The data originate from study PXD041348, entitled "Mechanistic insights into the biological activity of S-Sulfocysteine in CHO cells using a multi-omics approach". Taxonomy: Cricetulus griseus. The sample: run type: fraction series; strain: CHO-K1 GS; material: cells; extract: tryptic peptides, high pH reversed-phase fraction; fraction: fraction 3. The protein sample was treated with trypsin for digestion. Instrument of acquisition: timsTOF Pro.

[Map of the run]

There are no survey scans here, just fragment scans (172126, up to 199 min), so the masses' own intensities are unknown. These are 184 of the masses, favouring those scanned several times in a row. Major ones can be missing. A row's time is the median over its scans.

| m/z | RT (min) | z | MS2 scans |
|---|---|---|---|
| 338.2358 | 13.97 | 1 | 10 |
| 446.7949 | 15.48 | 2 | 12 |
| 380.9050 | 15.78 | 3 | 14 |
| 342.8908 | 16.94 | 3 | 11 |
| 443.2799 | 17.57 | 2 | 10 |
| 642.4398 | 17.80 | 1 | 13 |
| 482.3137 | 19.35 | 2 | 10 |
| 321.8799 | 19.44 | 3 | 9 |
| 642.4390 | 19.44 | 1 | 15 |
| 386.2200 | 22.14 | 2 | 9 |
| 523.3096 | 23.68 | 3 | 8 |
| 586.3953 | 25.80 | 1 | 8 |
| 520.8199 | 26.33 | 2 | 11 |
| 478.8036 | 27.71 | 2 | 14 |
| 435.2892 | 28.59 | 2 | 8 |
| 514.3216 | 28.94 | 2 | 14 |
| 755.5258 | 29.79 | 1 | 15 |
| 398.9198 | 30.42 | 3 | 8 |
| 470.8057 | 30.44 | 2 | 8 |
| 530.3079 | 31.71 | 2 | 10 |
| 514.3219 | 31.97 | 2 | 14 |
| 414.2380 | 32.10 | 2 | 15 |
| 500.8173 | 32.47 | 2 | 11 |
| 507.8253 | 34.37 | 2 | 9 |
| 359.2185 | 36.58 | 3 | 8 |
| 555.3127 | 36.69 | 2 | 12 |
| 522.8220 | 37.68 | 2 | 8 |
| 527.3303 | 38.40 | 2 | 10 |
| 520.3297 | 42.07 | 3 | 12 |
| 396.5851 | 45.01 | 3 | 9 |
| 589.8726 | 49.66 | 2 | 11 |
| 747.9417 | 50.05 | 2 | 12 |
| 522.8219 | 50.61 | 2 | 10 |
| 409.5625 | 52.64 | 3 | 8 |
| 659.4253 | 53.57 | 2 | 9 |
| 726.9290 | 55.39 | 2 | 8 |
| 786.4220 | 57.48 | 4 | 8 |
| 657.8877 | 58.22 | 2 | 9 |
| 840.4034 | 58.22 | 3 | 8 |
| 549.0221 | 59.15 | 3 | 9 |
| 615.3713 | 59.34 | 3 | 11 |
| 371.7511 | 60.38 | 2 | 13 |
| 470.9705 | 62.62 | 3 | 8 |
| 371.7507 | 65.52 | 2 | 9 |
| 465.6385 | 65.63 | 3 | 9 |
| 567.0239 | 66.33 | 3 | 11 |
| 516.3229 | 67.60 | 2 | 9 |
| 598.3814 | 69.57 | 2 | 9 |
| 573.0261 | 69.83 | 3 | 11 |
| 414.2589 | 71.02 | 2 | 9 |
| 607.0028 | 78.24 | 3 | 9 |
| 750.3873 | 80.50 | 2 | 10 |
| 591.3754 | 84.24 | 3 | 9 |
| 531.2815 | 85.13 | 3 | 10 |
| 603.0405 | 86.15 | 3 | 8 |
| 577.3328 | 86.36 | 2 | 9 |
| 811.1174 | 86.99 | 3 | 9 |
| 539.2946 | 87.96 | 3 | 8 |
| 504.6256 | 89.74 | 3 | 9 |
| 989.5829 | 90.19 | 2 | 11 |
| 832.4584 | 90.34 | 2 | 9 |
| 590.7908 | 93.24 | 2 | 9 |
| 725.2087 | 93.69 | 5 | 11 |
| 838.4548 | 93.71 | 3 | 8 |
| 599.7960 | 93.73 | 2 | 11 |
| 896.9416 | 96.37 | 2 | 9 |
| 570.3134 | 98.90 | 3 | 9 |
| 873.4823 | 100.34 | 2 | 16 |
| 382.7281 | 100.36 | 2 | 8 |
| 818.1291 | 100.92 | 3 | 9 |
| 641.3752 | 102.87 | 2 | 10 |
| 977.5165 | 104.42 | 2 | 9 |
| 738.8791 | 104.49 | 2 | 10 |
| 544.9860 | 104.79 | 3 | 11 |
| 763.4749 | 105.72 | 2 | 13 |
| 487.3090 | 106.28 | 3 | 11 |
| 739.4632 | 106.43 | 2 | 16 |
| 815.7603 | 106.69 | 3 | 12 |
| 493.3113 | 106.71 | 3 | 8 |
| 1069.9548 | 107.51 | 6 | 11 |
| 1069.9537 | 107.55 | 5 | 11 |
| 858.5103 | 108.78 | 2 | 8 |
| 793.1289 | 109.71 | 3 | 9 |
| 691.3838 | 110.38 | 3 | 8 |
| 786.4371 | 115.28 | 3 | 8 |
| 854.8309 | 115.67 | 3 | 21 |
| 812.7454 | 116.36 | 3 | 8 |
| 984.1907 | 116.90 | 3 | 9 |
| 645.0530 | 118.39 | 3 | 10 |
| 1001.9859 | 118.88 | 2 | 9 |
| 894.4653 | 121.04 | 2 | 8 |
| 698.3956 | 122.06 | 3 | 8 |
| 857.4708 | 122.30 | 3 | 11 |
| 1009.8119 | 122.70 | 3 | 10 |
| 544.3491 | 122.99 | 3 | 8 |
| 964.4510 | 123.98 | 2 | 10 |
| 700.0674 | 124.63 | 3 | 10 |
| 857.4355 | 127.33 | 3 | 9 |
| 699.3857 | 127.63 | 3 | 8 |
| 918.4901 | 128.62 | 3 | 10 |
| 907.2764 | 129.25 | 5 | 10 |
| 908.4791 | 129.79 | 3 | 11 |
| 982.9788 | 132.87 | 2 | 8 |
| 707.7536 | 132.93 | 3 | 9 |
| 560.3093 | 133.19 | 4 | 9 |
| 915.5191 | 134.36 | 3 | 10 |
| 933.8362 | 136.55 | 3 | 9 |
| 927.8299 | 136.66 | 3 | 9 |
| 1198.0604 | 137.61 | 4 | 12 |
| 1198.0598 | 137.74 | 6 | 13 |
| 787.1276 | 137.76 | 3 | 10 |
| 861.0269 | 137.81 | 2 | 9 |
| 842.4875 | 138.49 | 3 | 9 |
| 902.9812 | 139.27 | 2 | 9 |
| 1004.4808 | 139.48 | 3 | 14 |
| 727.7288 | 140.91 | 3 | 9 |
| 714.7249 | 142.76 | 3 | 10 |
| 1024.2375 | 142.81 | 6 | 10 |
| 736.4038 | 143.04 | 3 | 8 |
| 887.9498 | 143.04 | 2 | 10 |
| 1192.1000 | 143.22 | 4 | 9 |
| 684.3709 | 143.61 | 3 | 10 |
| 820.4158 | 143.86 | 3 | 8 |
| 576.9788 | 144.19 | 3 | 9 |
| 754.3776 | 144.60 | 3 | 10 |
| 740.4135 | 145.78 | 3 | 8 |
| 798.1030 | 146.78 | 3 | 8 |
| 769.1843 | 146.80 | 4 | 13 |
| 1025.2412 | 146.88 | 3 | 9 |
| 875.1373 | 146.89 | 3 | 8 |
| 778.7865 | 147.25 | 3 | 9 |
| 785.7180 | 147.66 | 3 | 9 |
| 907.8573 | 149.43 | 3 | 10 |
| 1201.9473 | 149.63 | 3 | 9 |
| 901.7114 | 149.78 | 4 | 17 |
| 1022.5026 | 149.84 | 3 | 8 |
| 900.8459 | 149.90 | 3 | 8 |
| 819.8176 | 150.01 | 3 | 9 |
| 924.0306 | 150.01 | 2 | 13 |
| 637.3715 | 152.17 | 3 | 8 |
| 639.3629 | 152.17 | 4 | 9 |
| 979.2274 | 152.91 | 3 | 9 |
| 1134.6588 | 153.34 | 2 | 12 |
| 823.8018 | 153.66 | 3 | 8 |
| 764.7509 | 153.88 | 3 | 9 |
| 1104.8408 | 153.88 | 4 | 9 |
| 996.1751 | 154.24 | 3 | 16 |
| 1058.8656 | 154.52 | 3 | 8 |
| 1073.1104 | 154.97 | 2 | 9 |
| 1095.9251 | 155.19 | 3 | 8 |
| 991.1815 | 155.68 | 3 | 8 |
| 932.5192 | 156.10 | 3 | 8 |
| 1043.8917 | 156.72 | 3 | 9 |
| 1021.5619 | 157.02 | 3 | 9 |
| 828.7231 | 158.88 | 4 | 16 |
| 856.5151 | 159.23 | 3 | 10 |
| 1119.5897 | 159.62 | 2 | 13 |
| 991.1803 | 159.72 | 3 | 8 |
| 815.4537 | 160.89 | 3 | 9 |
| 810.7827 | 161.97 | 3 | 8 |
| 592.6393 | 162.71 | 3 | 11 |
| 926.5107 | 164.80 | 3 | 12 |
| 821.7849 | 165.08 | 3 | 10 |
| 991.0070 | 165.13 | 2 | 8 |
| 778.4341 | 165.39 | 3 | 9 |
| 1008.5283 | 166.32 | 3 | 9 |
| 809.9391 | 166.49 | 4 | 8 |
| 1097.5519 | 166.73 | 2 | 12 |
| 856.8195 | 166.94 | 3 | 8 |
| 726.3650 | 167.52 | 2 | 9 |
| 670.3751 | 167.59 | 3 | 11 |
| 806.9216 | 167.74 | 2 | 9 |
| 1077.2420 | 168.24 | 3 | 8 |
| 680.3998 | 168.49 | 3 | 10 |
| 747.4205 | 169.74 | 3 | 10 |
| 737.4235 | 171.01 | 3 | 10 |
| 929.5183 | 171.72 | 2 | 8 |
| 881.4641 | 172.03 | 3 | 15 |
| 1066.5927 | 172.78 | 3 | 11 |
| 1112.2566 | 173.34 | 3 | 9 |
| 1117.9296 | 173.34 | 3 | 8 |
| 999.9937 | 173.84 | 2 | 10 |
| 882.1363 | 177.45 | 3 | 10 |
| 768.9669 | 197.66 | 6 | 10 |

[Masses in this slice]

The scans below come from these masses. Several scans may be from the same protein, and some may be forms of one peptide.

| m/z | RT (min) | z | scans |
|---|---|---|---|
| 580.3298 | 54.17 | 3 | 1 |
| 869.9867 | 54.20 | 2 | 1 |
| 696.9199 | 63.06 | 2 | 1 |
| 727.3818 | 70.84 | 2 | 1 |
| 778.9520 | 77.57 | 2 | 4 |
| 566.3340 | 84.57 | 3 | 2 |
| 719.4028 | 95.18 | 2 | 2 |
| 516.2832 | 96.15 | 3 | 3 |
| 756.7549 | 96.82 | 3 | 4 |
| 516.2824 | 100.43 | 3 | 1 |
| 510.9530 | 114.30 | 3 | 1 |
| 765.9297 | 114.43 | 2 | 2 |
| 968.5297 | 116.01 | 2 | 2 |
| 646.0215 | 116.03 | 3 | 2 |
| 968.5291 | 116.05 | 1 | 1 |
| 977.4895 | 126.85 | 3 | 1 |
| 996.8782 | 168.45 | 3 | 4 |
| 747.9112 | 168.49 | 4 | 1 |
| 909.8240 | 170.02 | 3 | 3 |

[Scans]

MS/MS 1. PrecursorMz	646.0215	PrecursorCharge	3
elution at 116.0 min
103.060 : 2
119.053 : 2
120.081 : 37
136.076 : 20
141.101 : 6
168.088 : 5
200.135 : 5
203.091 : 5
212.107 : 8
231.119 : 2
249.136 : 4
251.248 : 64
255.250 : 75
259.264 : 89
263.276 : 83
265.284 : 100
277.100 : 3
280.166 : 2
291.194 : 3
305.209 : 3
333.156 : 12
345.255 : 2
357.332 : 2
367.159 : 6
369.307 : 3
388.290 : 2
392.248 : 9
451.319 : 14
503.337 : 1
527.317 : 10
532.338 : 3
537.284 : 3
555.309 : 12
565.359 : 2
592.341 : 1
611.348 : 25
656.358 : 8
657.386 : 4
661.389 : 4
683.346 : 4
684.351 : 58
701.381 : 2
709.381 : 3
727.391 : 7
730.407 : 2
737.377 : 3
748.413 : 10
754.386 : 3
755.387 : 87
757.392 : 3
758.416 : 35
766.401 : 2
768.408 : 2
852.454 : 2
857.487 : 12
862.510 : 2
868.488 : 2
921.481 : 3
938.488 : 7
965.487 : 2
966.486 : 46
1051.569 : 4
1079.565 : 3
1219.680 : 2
Peaks accounted for:
| m/z | ion |
|---|---|
| 451.319 | y1 |
| 611.348 | y2 |
| 758.416 | y3 |
| 857.487 | y4 |
| 392.248 | b1 |
| 555.309 | b2 |
| 684.351 | b3 |
| 755.387 | b4 |
| 966.486 | b6 |
| 1079.565 | b7 |
| 737.377 | b4-H2O |
| 527.317 | a2 |
| 656.358 | a3 |
| 727.391 | a4 |
| 938.488 | a6 |
| 1051.569 | a7 |
| 120.081 | immonium F |
| 136.076 | immonium Y |
ID: (tmtpro)-SYEAPNIVFC(cam)K(tmtpro) - 99%
Source protein: Prosaposin (Psap, A0A9J7J6G5)

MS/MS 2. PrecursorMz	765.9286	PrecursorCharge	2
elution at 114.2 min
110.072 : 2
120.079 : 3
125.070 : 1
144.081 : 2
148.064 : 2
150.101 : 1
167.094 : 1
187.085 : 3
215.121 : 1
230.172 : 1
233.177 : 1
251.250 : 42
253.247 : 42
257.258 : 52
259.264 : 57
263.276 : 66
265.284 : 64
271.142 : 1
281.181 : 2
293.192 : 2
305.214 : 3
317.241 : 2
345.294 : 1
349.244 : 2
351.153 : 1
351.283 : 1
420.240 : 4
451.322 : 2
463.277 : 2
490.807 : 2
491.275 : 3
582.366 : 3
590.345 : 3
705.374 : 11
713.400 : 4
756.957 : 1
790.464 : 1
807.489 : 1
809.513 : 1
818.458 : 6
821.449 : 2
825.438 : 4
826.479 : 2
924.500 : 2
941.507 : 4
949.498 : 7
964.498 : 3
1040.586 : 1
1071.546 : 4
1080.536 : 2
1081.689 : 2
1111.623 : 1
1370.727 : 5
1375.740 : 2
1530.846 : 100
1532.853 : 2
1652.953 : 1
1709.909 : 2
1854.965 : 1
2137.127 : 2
Peaks accounted for:
| m/z | ion |
|---|---|
| 451.322 | y1 |
| 582.366 | y2 |
| 713.400 | y3 |
| 826.479 | y4 |
| 941.507 | y5 |
| 1040.586 | y6 |
| 1111.623 | y7 |
| 420.240 | b1 |
| 491.275 | b2 |
| 590.345 | b3 |
| 705.374 | b4 |
| 818.458 | b5 |
| 949.498 | b6 |
| 1080.536 | b7 |
| 924.500 | y5-NH3 |
| 463.277 | a2 |
| 790.464 | a5 |
| 1530.846 | p |
| 305.214 | tag ion |
ID: (tmtpro)-DAVDLMMK(tmtpro) - 90%
Source protein: Prosaposin (Psap, A0A9J7J6G5)

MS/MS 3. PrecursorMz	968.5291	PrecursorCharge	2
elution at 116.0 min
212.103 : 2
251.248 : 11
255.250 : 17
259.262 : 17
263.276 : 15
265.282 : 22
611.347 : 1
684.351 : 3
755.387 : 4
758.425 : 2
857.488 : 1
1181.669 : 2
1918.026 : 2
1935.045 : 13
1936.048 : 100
Same neutral mass as scan 1, at another charge and at about the same time. The peaks in common include scan 1's b3, b4, y2, y3 and y4.
Peaks accounted for:
| m/z | ion |
|---|---|
| 611.347 | y2 |
| 758.425 | y3 |
| 857.488 | y4 |
| 1181.669 | y7 |
| 684.351 | b3 |
| 755.387 | b4 |
| 1936.048 | p |
ID: (tmtpro)-SYEAPNIVFC(cam)K(tmtpro) - 90%
Source protein: Prosaposin (Psap, A0A9J7J6G5)

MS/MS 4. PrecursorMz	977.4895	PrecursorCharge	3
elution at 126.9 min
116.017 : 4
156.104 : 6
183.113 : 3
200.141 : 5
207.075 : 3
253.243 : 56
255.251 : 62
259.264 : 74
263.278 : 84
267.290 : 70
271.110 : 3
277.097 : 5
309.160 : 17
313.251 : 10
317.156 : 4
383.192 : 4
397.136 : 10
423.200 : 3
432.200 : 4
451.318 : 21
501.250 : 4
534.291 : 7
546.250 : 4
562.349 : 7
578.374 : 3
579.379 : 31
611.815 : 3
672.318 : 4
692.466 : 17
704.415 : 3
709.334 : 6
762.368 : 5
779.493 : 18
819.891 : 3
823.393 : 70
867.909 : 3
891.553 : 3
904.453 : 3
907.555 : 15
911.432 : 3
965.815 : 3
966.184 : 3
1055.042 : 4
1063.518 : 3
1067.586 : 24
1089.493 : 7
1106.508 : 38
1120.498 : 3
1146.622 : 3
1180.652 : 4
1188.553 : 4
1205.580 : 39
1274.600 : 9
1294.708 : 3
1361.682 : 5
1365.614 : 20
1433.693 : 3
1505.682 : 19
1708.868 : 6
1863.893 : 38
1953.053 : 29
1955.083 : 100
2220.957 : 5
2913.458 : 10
Peaks accounted for:
| m/z | ion |
|---|---|
| 451.318 | y1 |
| 579.379 | y2 |
| 692.466 | y3 |
| 779.493 | y4 |
| 907.555 | y5 |
| 1067.586 | y6 |
| 534.291 | y6^2+ |
| 1180.652 | y7 |
| 1294.708 | y8 |
| 823.393 | b5 |
| 1106.508 | b8 |
| 1205.580 | b9 |
| 1365.614 | b10 |
| 1863.893 | b15 |
| 562.349 | y2-NH3 |
| 1708.868 | y12-NH3 |
| 1089.493 | b8-NH3 |
| 1188.553 | b9-NH3 |
| 1505.682 | b12-H2O |
| 383.192 | int(PGEV) |
| 501.250 | int(LNLC(cam)) |
ID: (tmtpro)-GEMSNPGEVC(cam)SALNLC(cam)QSLQK(tmtpro) - 99%
Source protein: Prosaposin (Psap, A0A9J7J6G5)

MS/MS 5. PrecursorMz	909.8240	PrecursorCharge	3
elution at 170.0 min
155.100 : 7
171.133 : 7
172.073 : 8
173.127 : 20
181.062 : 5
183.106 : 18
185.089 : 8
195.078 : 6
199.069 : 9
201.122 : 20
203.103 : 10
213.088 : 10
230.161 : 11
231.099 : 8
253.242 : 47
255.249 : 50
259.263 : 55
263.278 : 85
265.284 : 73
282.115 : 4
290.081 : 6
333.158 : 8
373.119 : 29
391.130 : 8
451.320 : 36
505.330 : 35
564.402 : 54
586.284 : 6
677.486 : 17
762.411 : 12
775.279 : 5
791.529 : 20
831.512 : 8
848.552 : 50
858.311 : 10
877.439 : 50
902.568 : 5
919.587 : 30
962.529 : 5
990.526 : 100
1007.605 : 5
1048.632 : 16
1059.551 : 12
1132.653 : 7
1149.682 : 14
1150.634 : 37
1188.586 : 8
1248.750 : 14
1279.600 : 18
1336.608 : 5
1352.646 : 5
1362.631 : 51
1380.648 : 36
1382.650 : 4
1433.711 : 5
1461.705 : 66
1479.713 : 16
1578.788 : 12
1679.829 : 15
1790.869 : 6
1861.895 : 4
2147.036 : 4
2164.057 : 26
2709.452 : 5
Peaks accounted for:
| m/z | ion |
|---|---|
| 451.320 | y1 |
| 564.402 | y2 |
| 677.486 | y3 |
| 791.529 | y4 |
| 848.552 | y5 |
| 919.587 | y6 |
| 1048.632 | y7 |
| 1149.682 | y8 |
| 1248.750 | y9 |
| 505.330 | b2 |
| 762.411 | b4 |
| 877.439 | b5 |
| 990.526 | b6 |
| 1279.600 | b8 |
| 1380.648 | b9 |
| 1479.713 | b10 |
| 1578.788 | b11 |
| 1679.829 | b12 |
| 2164.057 | b17 |
| 902.568 | y6-NH3 |
| 1132.653 | y8-NH3 |
| 1362.631 | b9-H2O |
| 1461.705 | b10-H2O |
| 1790.869 | b13-H2O |
| 1861.895 | b14-H2O |
| 2147.036 | b17-NH3 |
| 962.529 | a6 |
| 1352.646 | a9 |
| 172.073 | int(GN) |
| 173.127 | int(TV-CO) |
| 201.122 | int(TV) |
| 203.103 | int(ET-CO) |
| 213.088 | int(ET-H2O) |
| 231.099 | int(ET) |
| 290.081 | int(C(cam)E) |
| 373.119 | int(PC(cam)D) |
| 391.130 | int(C(cam)ET) |
| 775.279 | int(PC(cam)DIC(cam)E) |
ID: (tmtpro)-SLPC(cam)DIC(cam)ETVVTEAGNLLK(tmtpro) - 99%
Source protein: Prosaposin (Psap, A0A9J7J6G5)

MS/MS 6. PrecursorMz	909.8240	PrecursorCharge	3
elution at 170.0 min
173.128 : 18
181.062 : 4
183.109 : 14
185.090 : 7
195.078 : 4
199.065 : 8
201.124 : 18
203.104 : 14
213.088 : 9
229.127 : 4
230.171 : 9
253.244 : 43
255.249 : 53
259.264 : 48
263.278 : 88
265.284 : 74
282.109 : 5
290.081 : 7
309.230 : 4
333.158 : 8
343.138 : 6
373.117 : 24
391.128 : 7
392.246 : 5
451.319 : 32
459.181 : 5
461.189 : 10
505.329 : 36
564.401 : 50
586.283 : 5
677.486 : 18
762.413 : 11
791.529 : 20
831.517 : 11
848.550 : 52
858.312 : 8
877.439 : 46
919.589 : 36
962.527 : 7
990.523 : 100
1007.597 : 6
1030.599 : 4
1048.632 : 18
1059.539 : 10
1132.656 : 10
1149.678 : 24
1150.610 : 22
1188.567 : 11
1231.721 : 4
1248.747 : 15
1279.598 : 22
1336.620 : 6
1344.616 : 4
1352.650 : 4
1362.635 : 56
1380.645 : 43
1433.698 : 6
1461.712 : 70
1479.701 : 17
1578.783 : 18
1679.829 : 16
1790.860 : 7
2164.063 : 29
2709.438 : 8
The same precursor as scan 5 and at about the same time. The peaks in common include scan 5's y2, y3, y4, y5, y6, y7, y8 and y9.
Peaks accounted for:
| m/z | ion |
|---|---|
| 451.319 | y1 |
| 564.401 | y2 |
| 677.486 | y3 |
| 791.529 | y4 |
| 848.550 | y5 |
| 919.589 | y6 |
| 1048.632 | y7 |
| 1149.678 | y8 |
| 1248.747 | y9 |
| 392.246 | b1 |
| 505.329 | b2 |
| 762.413 | b4 |
| 877.439 | b5 |
| 990.523 | b6 |
| 1279.598 | b8 |
| 1380.645 | b9 |
| 1479.701 | b10 |
| 1578.783 | b11 |
| 1679.829 | b12 |
| 2164.063 | b17 |
| 831.517 | y5-NH3 |
| 1132.656 | y8-NH3 |
| 1231.721 | y9-NH3 |
| 1362.635 | b9-H2O |
| 1461.712 | b10-H2O |
| 1790.860 | b13-H2O |
| 962.527 | a6 |
| 1352.650 | a9 |
| 173.128 | int(TV-CO) |
| 201.124 | int(TV) |
| 290.081 | int(C(cam)E) |
| 373.117 | int(PC(cam)D) |
| 391.128 | int(C(cam)ET) |
ID: (tmtpro)-SLPC(cam)DIC(cam)ETVVTEAGNLLK(tmtpro) - 99%
Source protein: Prosaposin (Psap, A0A9J7J6G5)

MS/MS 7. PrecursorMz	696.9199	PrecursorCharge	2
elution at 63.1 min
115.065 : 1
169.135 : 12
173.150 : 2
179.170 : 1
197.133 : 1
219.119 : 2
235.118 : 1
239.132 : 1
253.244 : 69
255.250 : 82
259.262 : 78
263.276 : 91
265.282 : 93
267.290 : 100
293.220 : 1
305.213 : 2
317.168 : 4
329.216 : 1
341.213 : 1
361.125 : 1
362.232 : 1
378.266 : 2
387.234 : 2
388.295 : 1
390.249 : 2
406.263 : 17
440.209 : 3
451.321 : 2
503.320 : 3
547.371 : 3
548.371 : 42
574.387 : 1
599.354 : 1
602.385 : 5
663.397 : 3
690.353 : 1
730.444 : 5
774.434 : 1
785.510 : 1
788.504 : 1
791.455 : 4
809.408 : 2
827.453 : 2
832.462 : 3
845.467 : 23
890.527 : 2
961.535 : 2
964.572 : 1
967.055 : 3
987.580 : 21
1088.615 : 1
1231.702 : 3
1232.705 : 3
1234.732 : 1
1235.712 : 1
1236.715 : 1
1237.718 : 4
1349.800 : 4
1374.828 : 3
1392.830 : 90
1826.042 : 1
Peaks accounted for:
| m/z | ion |
|---|---|
| 451.321 | y1 |
| 548.371 | y2 |
| 663.397 | y3 |
| 791.455 | y4 |
| 890.527 | y5 |
| 987.580 | y6 |
| 406.263 | b1 |
| 503.320 | b2 |
| 602.385 | b3 |
| 730.444 | b4 |
| 845.467 | b5 |
| 774.434 | y4-NH3 |
| 387.234 | y4-H2O^2+ |
| 827.453 | b5-H2O |
| 378.266 | a1 |
| 574.387 | a3 |
| 1392.830 | p |
| 305.213 | tag ion |
ID: (tmtpro)-TPVQDPK(tmtpro) - 99%
Source protein: Prosaposin (Psap, A0A9J7J6G5)

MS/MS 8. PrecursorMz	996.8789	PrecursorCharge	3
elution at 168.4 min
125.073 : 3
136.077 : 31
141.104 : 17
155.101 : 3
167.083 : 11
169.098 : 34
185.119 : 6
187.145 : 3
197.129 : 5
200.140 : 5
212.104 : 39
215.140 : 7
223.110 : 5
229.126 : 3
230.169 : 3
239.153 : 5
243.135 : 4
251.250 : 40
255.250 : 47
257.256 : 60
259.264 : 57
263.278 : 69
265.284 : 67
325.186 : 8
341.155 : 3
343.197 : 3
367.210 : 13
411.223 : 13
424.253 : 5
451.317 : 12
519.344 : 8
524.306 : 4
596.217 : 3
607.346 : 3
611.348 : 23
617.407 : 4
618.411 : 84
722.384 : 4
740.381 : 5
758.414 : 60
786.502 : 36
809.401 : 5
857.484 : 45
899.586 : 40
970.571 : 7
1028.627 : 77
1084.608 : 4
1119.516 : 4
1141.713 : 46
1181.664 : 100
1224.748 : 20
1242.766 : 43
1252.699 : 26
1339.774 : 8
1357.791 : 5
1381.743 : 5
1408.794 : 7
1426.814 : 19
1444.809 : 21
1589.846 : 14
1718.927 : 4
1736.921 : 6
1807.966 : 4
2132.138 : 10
Compared with scan 3, the neutral mass is about 1052.57 Da heavier. Recurring here: that scan's y2, y3, y4 and y7. Moved by the same mass: that scan's b3 to 1736.921 (b13 here), b4 to 1807.966 (b14 here).
Peaks accounted for:
| m/z | ion |
|---|---|
| 451.317 | y1 |
| 611.348 | y2 |
| 758.414 | y3 |
| 857.484 | y4 |
| 970.571 | y5 |
| 1084.608 | y6 |
| 1181.664 | y7 |
| 1252.699 | y8 |
| 1381.743 | y9 |
| 519.344 | b2 |
| 618.411 | b3 |
| 786.502 | b5 |
| 899.586 | b6 |
| 1028.627 | b7 |
| 1141.713 | b8 |
| 1242.766 | b9 |
| 1357.791 | b10 |
| 1444.809 | b11 |
| 1736.921 | b13 |
| 1807.966 | b14 |
| 2132.138 | b17 |
| 1224.748 | b9-H2O |
| 1339.774 | b10-H2O |
| 1426.814 | b11-H2O |
| 169.098 | int(PA) |
| 187.145 | int(LT-CO) |
| 197.129 | int(VP) |
| 212.104 | int(PN) |
| 215.140 | int(LT) |
| 243.135 | int(LE) |
| 325.186 | int(PNI) |
| 411.223 | int(PALE) |
| 424.253 | int(PNIV) |
| 524.306 | int(PALEL) |
| 136.077 | immonium Y |
ID: (tmtpro)-TLVPALELTDSYEAPNIVFC(cam)K(tmtpro) - 99%
Source protein: Prosaposin (Psap, A0A9J7J6G5)

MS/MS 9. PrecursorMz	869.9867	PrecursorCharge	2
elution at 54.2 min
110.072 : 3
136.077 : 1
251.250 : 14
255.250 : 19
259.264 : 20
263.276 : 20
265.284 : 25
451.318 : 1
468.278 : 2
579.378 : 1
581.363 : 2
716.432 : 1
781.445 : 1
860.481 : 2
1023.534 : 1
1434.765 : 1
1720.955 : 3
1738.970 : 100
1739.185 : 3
Peaks accounted for:
| m/z | ion |
|---|---|
| 451.318 | y1 |
| 579.378 | y2 |
| 716.432 | y3 |
| 468.278 | b1 |
| 581.363 | b2 |
| 781.445 | b4 |
| 1023.534 | b6 |
| 1738.970 | p |
| 110.072 | immonium H |
| 136.077 | immonium Y |
ID: (tmtpro)-YLAEQNHQK(tmtpro) - 90%
Source protein: Prosaposin (Psap, A0A9J7J6G5)

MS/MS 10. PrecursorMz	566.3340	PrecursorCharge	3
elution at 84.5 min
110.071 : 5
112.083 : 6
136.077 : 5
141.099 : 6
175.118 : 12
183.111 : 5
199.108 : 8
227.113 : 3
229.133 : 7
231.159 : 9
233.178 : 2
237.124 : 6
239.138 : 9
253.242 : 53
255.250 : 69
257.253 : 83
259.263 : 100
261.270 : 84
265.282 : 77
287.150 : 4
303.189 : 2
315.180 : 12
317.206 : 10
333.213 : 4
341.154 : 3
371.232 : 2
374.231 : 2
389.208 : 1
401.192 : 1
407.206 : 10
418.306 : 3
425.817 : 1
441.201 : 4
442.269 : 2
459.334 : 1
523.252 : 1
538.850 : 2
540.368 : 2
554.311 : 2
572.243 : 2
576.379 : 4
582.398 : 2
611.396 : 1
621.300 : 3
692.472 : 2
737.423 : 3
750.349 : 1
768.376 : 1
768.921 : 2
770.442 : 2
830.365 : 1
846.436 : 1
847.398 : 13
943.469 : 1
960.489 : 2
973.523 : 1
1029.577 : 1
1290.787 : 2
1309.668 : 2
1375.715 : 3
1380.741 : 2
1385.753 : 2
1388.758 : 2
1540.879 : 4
Peaks accounted for:
| m/z | ion |
|---|---|
| 175.118 | y1 |
| 407.206 | y3 |
| 621.300 | y5 |
| 750.349 | y6 |
| 847.398 | y7 |
| 960.489 | y8 |
| 538.850 | b4^2+ |
| 1290.787 | b6 |
| 830.365 | y7-NH3 |
ID: (tmtpro)-K(tmtpro)IPEVDMTR - 90%
Source protein: Prosaposin (Psap, A0A9J7J6G5)

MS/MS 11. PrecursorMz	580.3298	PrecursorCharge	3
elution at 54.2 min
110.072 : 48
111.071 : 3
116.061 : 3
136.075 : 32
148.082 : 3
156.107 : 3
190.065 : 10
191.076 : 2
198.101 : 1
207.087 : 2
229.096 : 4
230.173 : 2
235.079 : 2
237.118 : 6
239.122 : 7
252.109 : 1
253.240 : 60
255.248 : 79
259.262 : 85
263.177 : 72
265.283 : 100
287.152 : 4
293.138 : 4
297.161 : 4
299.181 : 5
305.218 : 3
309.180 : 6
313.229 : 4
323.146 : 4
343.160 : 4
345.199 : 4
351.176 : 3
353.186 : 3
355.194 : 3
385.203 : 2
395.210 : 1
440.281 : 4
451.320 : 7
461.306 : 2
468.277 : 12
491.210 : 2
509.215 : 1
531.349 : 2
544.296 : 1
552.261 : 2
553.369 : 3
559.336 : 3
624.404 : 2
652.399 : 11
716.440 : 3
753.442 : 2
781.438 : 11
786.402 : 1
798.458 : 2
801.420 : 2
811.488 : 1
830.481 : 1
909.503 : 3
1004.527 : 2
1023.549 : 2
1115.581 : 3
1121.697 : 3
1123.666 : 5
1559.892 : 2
Same neutral mass as scan 9, at another charge and at about the same time. The peaks in common include scan 9's b1, b4, b6, y1 and y3.
Peaks accounted for:
| m/z | ion |
|---|---|
| 451.320 | y1 |
| 716.440 | y3 |
| 830.481 | y4 |
| 544.296 | y6^2+ |
| 468.277 | b1 |
| 652.399 | b3 |
| 781.438 | b4 |
| 909.503 | b5 |
| 1023.549 | b6 |
| 440.281 | a1 |
| 553.369 | a2 |
| 624.404 | a3 |
| 753.442 | a4 |
| 110.072 | immonium H |
| 136.075 | immonium Y |
ID: (tmtpro)-YLAEQNHQK(tmtpro) - 99%
Source protein: Prosaposin (Psap, A0A9J7J6G5)

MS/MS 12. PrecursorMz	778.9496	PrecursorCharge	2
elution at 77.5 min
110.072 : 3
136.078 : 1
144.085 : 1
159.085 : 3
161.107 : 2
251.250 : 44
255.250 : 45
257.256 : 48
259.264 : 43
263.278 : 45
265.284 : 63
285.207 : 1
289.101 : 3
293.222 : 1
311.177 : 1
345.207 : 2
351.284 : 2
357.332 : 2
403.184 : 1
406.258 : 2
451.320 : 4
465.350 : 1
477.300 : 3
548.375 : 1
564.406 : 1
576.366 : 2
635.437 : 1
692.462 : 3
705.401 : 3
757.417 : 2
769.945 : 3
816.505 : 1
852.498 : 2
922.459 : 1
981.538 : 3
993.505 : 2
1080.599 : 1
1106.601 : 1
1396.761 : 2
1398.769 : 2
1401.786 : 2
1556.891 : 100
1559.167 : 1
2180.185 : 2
Peaks accounted for:
| m/z | ion |
|---|---|
| 451.320 | y1 |
| 564.406 | y2 |
| 635.437 | y3 |
| 692.462 | y4 |
| 852.498 | y5 |
| 981.538 | y6 |
| 1080.599 | y7 |
| 406.258 | b1 |
| 477.300 | b2 |
| 576.366 | b3 |
| 705.401 | b4 |
| 922.459 | b6 |
| 993.505 | b7 |
| 1106.601 | b8 |
| 548.375 | a3 |
| 769.945 | p-H2O^2+ |
| 1556.891 | p |
ID: (tmtpro)-TAVEC(cam)GALK(tmtpro) - 90%
Source protein: Prosaposin (Psap, A0A9J7J6G5)

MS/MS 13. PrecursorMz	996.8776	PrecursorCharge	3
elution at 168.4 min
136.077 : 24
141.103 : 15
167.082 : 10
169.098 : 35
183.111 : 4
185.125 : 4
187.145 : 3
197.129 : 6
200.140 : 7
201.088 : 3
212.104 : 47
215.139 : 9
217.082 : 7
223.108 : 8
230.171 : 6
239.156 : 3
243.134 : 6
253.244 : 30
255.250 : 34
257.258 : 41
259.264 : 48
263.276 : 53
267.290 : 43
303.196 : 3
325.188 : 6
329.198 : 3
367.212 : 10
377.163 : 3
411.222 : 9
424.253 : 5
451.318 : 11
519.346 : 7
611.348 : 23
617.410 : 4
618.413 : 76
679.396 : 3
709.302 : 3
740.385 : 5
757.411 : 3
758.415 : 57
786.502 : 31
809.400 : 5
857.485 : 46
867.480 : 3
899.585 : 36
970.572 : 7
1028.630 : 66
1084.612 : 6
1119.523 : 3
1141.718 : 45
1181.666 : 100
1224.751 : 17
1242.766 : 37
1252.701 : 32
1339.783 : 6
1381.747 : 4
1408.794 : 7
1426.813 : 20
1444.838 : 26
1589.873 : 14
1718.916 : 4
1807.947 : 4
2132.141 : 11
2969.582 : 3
The same precursor as scan 8 and at about the same time. Recurring here: that scan's y2, y3, y4, y5, y6, y7, y8 and y9.
Peaks accounted for:
| m/z | ion |
|---|---|
| 451.318 | y1 |
| 611.348 | y2 |
| 758.415 | y3 |
| 857.485 | y4 |
| 970.572 | y5 |
| 1084.612 | y6 |
| 1181.666 | y7 |
| 1252.701 | y8 |
| 1381.747 | y9 |
| 519.346 | b2 |
| 618.413 | b3 |
| 786.502 | b5 |
| 899.585 | b6 |
| 1028.630 | b7 |
| 1141.718 | b8 |
| 1242.766 | b9 |
| 1807.947 | b14 |
| 2132.141 | b17 |
| 1224.751 | b9-H2O |
| 1339.783 | b10-H2O |
| 1426.813 | b11-H2O |
| 1589.873 | b12-H2O |
| 1718.916 | b13-H2O |
| 141.103 | int(PA-CO) |
| 169.098 | int(PA) |
| 187.145 | int(LT-CO) |
| 197.129 | int(VP) |
| 201.088 | int(EA) |
| 212.104 | int(PN) |
| 215.139 | int(LT) |
| 217.082 | int(TD) |
| 243.134 | int(LE) |
| 325.188 | int(PNI) |
| 411.222 | int(PALE) |
| 424.253 | int(PNIV) |
| 136.077 | immonium Y |
ID: (tmtpro)-TLVPALELTDSYEAPNIVFC(cam)K(tmtpro) - 99%
Source protein: Prosaposin (Psap, A0A9J7J6G5)

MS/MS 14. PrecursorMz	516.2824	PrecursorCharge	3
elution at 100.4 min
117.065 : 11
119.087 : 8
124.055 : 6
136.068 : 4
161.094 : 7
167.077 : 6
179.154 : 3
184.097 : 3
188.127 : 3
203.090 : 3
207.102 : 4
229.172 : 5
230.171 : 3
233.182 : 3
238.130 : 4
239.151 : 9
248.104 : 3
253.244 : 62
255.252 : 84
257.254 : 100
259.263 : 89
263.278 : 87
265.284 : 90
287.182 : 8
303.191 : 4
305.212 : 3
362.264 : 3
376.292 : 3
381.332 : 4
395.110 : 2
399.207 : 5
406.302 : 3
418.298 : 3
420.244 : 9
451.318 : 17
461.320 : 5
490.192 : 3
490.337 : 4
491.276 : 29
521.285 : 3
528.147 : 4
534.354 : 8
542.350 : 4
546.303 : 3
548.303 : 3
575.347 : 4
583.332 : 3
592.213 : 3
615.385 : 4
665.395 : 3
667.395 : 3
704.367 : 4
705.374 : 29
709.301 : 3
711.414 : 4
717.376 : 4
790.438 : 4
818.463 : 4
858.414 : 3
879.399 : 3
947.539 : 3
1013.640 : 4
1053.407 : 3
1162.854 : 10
Compared with scan 2, the neutral mass is about 15.98 Da heavier. Shared peaks include scan 2's b1, b2, b4, b5 and y1.
Peaks accounted for:
| m/z | ion |
|---|---|
| 451.318 | y1 |
| 420.244 | b1 |
| 491.276 | b2 |
| 705.374 | b4 |
| 818.463 | b5 |
| 665.395 | y3-CH4SO |
| 305.212 | tag ion |
ID: (tmtpro)-DAVDLM(ox)MK(tmtpro) - 55%; else (tmtpro)-DAVDLMM(ox)K(tmtpro) - 35%
Source protein: Prosaposin (Psap, A0A9J7J6G5)

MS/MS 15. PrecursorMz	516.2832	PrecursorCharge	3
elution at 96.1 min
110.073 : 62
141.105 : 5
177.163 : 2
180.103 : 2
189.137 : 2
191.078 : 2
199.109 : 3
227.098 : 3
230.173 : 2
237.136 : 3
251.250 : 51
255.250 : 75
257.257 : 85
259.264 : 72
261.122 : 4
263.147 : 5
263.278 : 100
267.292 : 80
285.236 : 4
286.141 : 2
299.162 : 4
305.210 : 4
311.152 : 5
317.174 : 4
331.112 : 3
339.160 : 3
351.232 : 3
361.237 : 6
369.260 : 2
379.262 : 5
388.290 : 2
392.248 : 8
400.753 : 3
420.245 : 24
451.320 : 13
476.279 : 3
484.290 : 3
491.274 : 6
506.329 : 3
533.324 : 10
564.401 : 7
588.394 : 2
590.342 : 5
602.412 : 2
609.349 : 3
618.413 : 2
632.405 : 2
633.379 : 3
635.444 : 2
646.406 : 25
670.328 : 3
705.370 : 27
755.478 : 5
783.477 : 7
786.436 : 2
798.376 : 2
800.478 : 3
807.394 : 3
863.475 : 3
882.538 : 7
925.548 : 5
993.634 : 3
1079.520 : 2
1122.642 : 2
Against scan 2, the neutral mass is about 15.99 Da heavier. The peaks in common include that scan's b1, b2, b3, b4 and y1.
Peaks accounted for:
| m/z | ion |
|---|---|
| 451.320 | y1 |
| 420.245 | b1 |
| 491.274 | b2 |
| 590.342 | b3 |
| 705.370 | b4 |
| 392.248 | a1 |
| 305.210 | tag ion |
ID: (tmtpro)-DAVDLM(ox)MK(tmtpro) - 55%; else (tmtpro)-DAVDLMM(ox)K(tmtpro) - 30%
Source protein: Prosaposin (Psap, A0A9J7J6G5)

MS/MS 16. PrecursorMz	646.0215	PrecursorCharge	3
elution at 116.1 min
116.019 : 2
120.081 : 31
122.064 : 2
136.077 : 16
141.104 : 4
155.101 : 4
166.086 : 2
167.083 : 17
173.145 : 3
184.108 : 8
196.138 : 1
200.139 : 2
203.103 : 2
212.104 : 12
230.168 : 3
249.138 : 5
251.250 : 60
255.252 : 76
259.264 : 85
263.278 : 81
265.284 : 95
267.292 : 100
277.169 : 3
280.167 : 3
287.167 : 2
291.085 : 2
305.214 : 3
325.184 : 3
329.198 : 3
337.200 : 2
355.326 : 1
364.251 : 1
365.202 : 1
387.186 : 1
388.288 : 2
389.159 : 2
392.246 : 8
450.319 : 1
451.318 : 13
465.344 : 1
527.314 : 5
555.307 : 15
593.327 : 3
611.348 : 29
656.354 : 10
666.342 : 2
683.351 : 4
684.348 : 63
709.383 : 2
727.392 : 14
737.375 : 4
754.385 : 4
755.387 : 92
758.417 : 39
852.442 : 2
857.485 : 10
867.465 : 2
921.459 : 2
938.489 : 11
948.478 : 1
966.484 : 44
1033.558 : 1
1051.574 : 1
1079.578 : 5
Same precursor as scan 1 and at about the same time. The peaks in common include that scan's b3, b4, b6, b7, y1, y2, y3 and y4.
Peaks accounted for:
| m/z | ion |
|---|---|
| 451.318 | y1 |
| 611.348 | y2 |
| 758.417 | y3 |
| 857.485 | y4 |
| 392.246 | b1 |
| 555.307 | b2 |
| 684.348 | b3 |
| 755.387 | b4 |
| 852.442 | b5 |
| 966.484 | b6 |
| 1079.578 | b7 |
| 666.342 | b3-H2O |
| 737.375 | b4-H2O |
| 948.478 | b6-H2O |
| 364.251 | a1 |
| 527.314 | a2 |
| 656.354 | a3 |
| 727.392 | a4 |
| 938.489 | a6 |
| 1051.574 | a7 |
| 325.184 | int(PNI) |
| 120.081 | immonium F |
| 136.077 | immonium Y |
| 305.214 | tag ion |
ID: (tmtpro)-SYEAPNIVFC(cam)K(tmtpro) - 99%
Source protein: Prosaposin (Psap, A0A9J7J6G5)

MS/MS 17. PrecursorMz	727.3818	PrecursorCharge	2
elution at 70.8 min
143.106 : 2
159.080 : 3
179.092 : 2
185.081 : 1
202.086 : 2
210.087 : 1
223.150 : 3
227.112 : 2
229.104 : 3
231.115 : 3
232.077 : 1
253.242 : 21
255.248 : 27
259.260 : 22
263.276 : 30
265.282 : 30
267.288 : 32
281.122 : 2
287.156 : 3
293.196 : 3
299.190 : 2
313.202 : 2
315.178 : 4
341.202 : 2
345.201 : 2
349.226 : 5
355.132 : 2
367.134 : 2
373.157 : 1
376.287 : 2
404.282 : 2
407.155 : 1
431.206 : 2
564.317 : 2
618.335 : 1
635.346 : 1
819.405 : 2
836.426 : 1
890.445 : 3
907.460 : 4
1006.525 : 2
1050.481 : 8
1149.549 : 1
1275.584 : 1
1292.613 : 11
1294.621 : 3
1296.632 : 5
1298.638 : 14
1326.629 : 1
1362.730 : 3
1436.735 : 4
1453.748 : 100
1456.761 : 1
Peaks accounted for:
| m/z | ion |
|---|---|
| 618.335 | y5 |
| 819.405 | y8 |
| 890.445 | y9 |
| 1050.481 | y10 |
| 404.282 | b1 |
| 564.317 | b2 |
| 635.346 | b3 |
| 836.426 | b6 |
| 907.460 | b7 |
| 1006.525 | b8 |
| 431.206 | y3-NH3 |
| 376.287 | a1 |
| 1453.748 | p |
ID: (tmtpro)-VC(cam)AGGSAVLC(cam)R - 90%
Source protein: Prosaposin (Psap, A0A9J7J6G5)

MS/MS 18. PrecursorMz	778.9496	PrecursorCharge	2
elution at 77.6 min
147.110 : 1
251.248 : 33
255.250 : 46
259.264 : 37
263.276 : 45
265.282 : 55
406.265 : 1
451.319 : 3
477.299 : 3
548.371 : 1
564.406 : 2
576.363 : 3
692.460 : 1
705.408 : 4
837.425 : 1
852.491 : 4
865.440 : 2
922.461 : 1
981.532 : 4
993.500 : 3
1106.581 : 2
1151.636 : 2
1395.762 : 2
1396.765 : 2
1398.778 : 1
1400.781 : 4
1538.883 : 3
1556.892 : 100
The same precursor as scan 12 and at about the same time. Recurring here: that scan's b6, b7, b8, y1, y2, y4, y5 and y6.
Peaks accounted for:
| m/z | ion |
|---|---|
| 451.319 | y1 |
| 564.406 | y2 |
| 692.460 | y4 |
| 852.491 | y5 |
| 981.532 | y6 |
| 1151.636 | y8 |
| 406.265 | b1 |
| 477.299 | b2 |
| 576.363 | b3 |
| 705.408 | b4 |
| 865.440 | b5 |
| 922.461 | b6 |
| 993.500 | b7 |
| 1106.581 | b8 |
| 548.371 | a3 |
| 1556.892 | p |
ID: (tmtpro)-TAVEC(cam)GALK(tmtpro) - 90%
Source protein: Prosaposin (Psap, A0A9J7J6G5)

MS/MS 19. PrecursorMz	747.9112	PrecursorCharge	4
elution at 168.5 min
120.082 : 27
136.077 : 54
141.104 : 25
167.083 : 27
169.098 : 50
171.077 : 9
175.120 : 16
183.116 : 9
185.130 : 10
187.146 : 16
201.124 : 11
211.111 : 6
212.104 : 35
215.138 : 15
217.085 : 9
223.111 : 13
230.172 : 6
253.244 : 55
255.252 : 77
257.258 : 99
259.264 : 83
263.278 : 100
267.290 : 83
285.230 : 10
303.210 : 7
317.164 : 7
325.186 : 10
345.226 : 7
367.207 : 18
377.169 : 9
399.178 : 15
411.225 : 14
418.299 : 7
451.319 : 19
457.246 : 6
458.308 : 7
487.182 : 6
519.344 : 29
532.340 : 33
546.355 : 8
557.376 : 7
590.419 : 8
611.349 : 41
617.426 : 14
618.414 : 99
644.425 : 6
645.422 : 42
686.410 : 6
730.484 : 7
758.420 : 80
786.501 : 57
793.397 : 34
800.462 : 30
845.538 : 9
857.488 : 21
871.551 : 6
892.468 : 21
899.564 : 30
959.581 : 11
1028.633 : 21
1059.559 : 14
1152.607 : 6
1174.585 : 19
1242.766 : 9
The same neutral mass as scan 8, in a different charge state and at about the same time. Shared peaks include scan 8's b3, b5, b7, b9, y1, y2, y3 and y4.
Peaks accounted for:
| m/z | ion |
|---|---|
| 451.319 | y1 |
| 611.349 | y2 |
| 758.420 | y3 |
| 857.488 | y4 |
| 519.344 | b2 |
| 618.414 | b3 |
| 786.501 | b5 |
| 1028.633 | b7 |
| 1242.766 | b9 |
| 590.419 | a3 |
| 325.186 | int(PNI) |
| 411.225 | int(PALE) |
| 120.082 | immonium F |
| 136.077 | immonium Y |
ID: (tmtpro)-TLVPALELTDSYEAPNIVFC(cam)K(tmtpro) - 90%
Source protein: Prosaposin (Psap, A0A9J7J6G5)

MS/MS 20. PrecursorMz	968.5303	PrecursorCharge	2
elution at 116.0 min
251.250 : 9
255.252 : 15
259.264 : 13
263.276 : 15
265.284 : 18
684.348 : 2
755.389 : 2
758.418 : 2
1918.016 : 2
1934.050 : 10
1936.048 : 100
The same precursor as scan 3 and at about the same time. Shared peaks include scan 3's b3, b4 and y3.
Peaks accounted for:
| m/z | ion |
|---|---|
| 758.418 | y3 |
| 684.348 | b3 |
| 755.389 | b4 |
| 1936.048 | p |
ID: (tmtpro)-SYEAPNIVFC(cam)K(tmtpro) - 80%; else other - 20%
Source protein: Prosaposin (Psap, A0A9J7J6G5), if the peptide is right

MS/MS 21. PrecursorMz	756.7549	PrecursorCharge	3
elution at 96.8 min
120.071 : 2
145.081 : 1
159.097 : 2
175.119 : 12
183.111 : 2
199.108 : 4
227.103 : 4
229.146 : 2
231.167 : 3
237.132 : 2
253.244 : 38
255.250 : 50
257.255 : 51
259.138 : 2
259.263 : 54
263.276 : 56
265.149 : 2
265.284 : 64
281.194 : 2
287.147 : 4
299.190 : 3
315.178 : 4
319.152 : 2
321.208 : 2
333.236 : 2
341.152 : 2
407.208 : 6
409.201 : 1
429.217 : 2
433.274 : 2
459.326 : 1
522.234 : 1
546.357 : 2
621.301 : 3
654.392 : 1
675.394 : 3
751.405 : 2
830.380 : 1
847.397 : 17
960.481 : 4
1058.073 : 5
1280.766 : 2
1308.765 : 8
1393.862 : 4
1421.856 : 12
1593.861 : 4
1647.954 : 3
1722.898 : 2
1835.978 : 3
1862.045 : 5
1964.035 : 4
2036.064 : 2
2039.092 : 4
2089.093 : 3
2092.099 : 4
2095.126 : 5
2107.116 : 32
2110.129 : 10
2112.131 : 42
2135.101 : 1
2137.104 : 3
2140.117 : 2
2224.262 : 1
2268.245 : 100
Against scan 10, this peptide measures about 571.26 Da heavier. The peaks in common include that scan's y1, y3, y5, y7 and y8. Moved by the same mass: scan 10's b6 to 1862.045 (b11 here).
Peaks accounted for:
| m/z | ion |
|---|---|
| 175.119 | y1 |
| 407.208 | y3 |
| 522.234 | y4 |
| 621.301 | y5 |
| 847.397 | y7 |
| 960.481 | y8 |
| 1593.861 | y11 |
| 1722.898 | y12 |
| 1835.978 | y13 |
| 433.274 | b1 |
| 546.357 | b2 |
| 675.394 | b3 |
| 1308.765 | b6 |
| 1421.856 | b7 |
| 1647.954 | b9 |
| 1862.045 | b11 |
| 259.138 | y2-NH3 |
| 830.380 | y7-NH3 |
| 1393.862 | a7 |
| 2268.245 | p |
ID: (tmtpro)-QLESNK(tmtpro)IPEVDMTR - 90%
Source protein: Prosaposin (Psap, A0A9J7J6G5)

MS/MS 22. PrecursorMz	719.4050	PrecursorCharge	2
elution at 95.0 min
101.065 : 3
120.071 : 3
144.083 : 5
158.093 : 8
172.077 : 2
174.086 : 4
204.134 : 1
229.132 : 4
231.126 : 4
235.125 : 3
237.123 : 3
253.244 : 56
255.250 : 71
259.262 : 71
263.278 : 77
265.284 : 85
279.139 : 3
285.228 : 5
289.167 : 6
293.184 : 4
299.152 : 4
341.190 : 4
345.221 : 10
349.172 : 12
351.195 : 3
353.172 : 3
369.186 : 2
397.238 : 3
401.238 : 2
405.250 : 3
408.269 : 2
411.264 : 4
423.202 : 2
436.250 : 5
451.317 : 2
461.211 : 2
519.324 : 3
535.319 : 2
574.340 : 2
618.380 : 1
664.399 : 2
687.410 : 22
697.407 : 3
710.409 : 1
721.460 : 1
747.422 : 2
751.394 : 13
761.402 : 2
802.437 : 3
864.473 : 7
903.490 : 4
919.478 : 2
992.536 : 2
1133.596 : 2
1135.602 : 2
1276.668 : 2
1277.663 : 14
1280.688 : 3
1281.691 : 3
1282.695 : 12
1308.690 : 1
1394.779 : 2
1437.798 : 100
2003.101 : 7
Peaks accounted for:
| m/z | ion |
|---|---|
| 345.221 | y3 |
| 687.410 | y6 |
| 802.437 | y7 |
| 903.490 | y8 |
| 436.250 | b1 |
| 535.319 | b2 |
| 751.394 | b4 |
| 864.473 | b5 |
| 992.536 | b6 |
| 158.093 | y1-NH3 |
| 710.409 | p-H2O^2+ |
| 1437.798 | p |
ID: (tmtpro)-MVTDIQTAVR - 90%
Source protein: Prosaposin (Psap, A0A9J7J6G5)

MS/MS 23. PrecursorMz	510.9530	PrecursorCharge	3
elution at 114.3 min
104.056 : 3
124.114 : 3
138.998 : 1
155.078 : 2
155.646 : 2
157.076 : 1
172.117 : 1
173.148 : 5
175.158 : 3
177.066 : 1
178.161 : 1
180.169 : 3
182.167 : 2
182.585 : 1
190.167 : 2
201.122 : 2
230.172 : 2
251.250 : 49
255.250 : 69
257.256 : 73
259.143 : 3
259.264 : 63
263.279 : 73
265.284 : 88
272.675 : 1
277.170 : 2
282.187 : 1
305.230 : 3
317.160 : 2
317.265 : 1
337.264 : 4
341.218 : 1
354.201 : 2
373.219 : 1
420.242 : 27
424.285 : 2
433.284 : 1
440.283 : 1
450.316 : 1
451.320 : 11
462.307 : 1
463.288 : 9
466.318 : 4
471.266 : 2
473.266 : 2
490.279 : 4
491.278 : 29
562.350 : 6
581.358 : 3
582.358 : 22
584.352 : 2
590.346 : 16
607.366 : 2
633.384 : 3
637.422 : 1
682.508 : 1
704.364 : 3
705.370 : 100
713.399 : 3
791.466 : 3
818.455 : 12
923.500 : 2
The same neutral mass as scan 2, at another charge and at about the same time. The peaks in common include scan 2's b1, b2, b3, b4, b5, y1, y2 and y3.
Peaks accounted for:
| m/z | ion |
|---|---|
| 451.320 | y1 |
| 582.358 | y2 |
| 713.399 | y3 |
| 471.266 | y5^2+ |
| 420.242 | b1 |
| 491.278 | b2 |
| 590.346 | b3 |
| 705.370 | b4 |
| 818.455 | b5 |
| 923.500 | y5-H2O |
| 473.266 | b2-H2O |
| 463.288 | a2 |
| 562.350 | a3 |
ID: (tmtpro)-DAVDLMMK(tmtpro) - 99%
Source protein: Prosaposin (Psap, A0A9J7J6G5)

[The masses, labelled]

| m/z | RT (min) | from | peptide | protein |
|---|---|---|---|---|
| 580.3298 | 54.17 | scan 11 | (tmtpro)-YLAEQNHQK(tmtpro) | Psap |
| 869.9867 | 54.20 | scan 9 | (tmtpro)-YLAEQNHQK(tmtpro) | Psap |
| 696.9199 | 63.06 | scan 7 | (tmtpro)-TPVQDPK(tmtpro) | Psap |
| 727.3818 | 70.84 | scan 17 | (tmtpro)-VC(cam)AGGSAVLC(cam)R | Psap |
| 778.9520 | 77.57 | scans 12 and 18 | (tmtpro)-TAVEC(cam)GALK(tmtpro) | Psap |
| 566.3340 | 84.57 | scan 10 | (tmtpro)-K(tmtpro)IPEVDMTR | Psap |
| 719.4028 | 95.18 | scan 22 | (tmtpro)-MVTDIQTAVR | Psap |
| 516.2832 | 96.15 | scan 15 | (tmtpro)-DAVDLM(ox)MK(tmtpro) (site uncertain) | Psap |
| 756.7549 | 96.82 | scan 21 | (tmtpro)-QLESNK(tmtpro)IPEVDMTR | Psap |
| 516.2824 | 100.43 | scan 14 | (tmtpro)-DAVDLM(ox)MK(tmtpro) (site uncertain) | Psap |
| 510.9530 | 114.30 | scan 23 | (tmtpro)-DAVDLMMK(tmtpro) | Psap |
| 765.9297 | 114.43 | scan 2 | (tmtpro)-DAVDLMMK(tmtpro) | Psap |
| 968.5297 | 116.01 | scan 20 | (tmtpro)-SYEAPNIVFC(cam)K(tmtpro) (uncertain) | Psap, if the peptide is right |
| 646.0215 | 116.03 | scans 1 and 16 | (tmtpro)-SYEAPNIVFC(cam)K(tmtpro) | Psap |
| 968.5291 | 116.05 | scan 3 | (tmtpro)-SYEAPNIVFC(cam)K(tmtpro) | Psap |
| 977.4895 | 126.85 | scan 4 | (tmtpro)-GEMSNPGEVC(cam)SALNLC(cam)QSLQK(tmtpro) | Psap |
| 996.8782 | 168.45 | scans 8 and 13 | (tmtpro)-TLVPALELTDSYEAPNIVFC(cam)K(tmtpro) | Psap |
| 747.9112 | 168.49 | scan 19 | (tmtpro)-TLVPALELTDSYEAPNIVFC(cam)K(tmtpro) | Psap |
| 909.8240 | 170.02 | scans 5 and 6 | (tmtpro)-SLPC(cam)DIC(cam)ETVVTEAGNLLK(tmtpro) | Psap |

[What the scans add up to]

- Scans 1, 2, 3, 4, 5, 6, 7, 8, 9, 10, 11, 12, 13, 14, 15, 16, 17, 18, 19, 21, 22 and 23: 12 peptides of Prosaposin (Psap, A0A9J7J6G5). These scans cover residues 17-34, 38-46, 60-78, 123-166, 204-213, 284-304 and 321-328 of its 530 residues. Scan 20 may belong here too.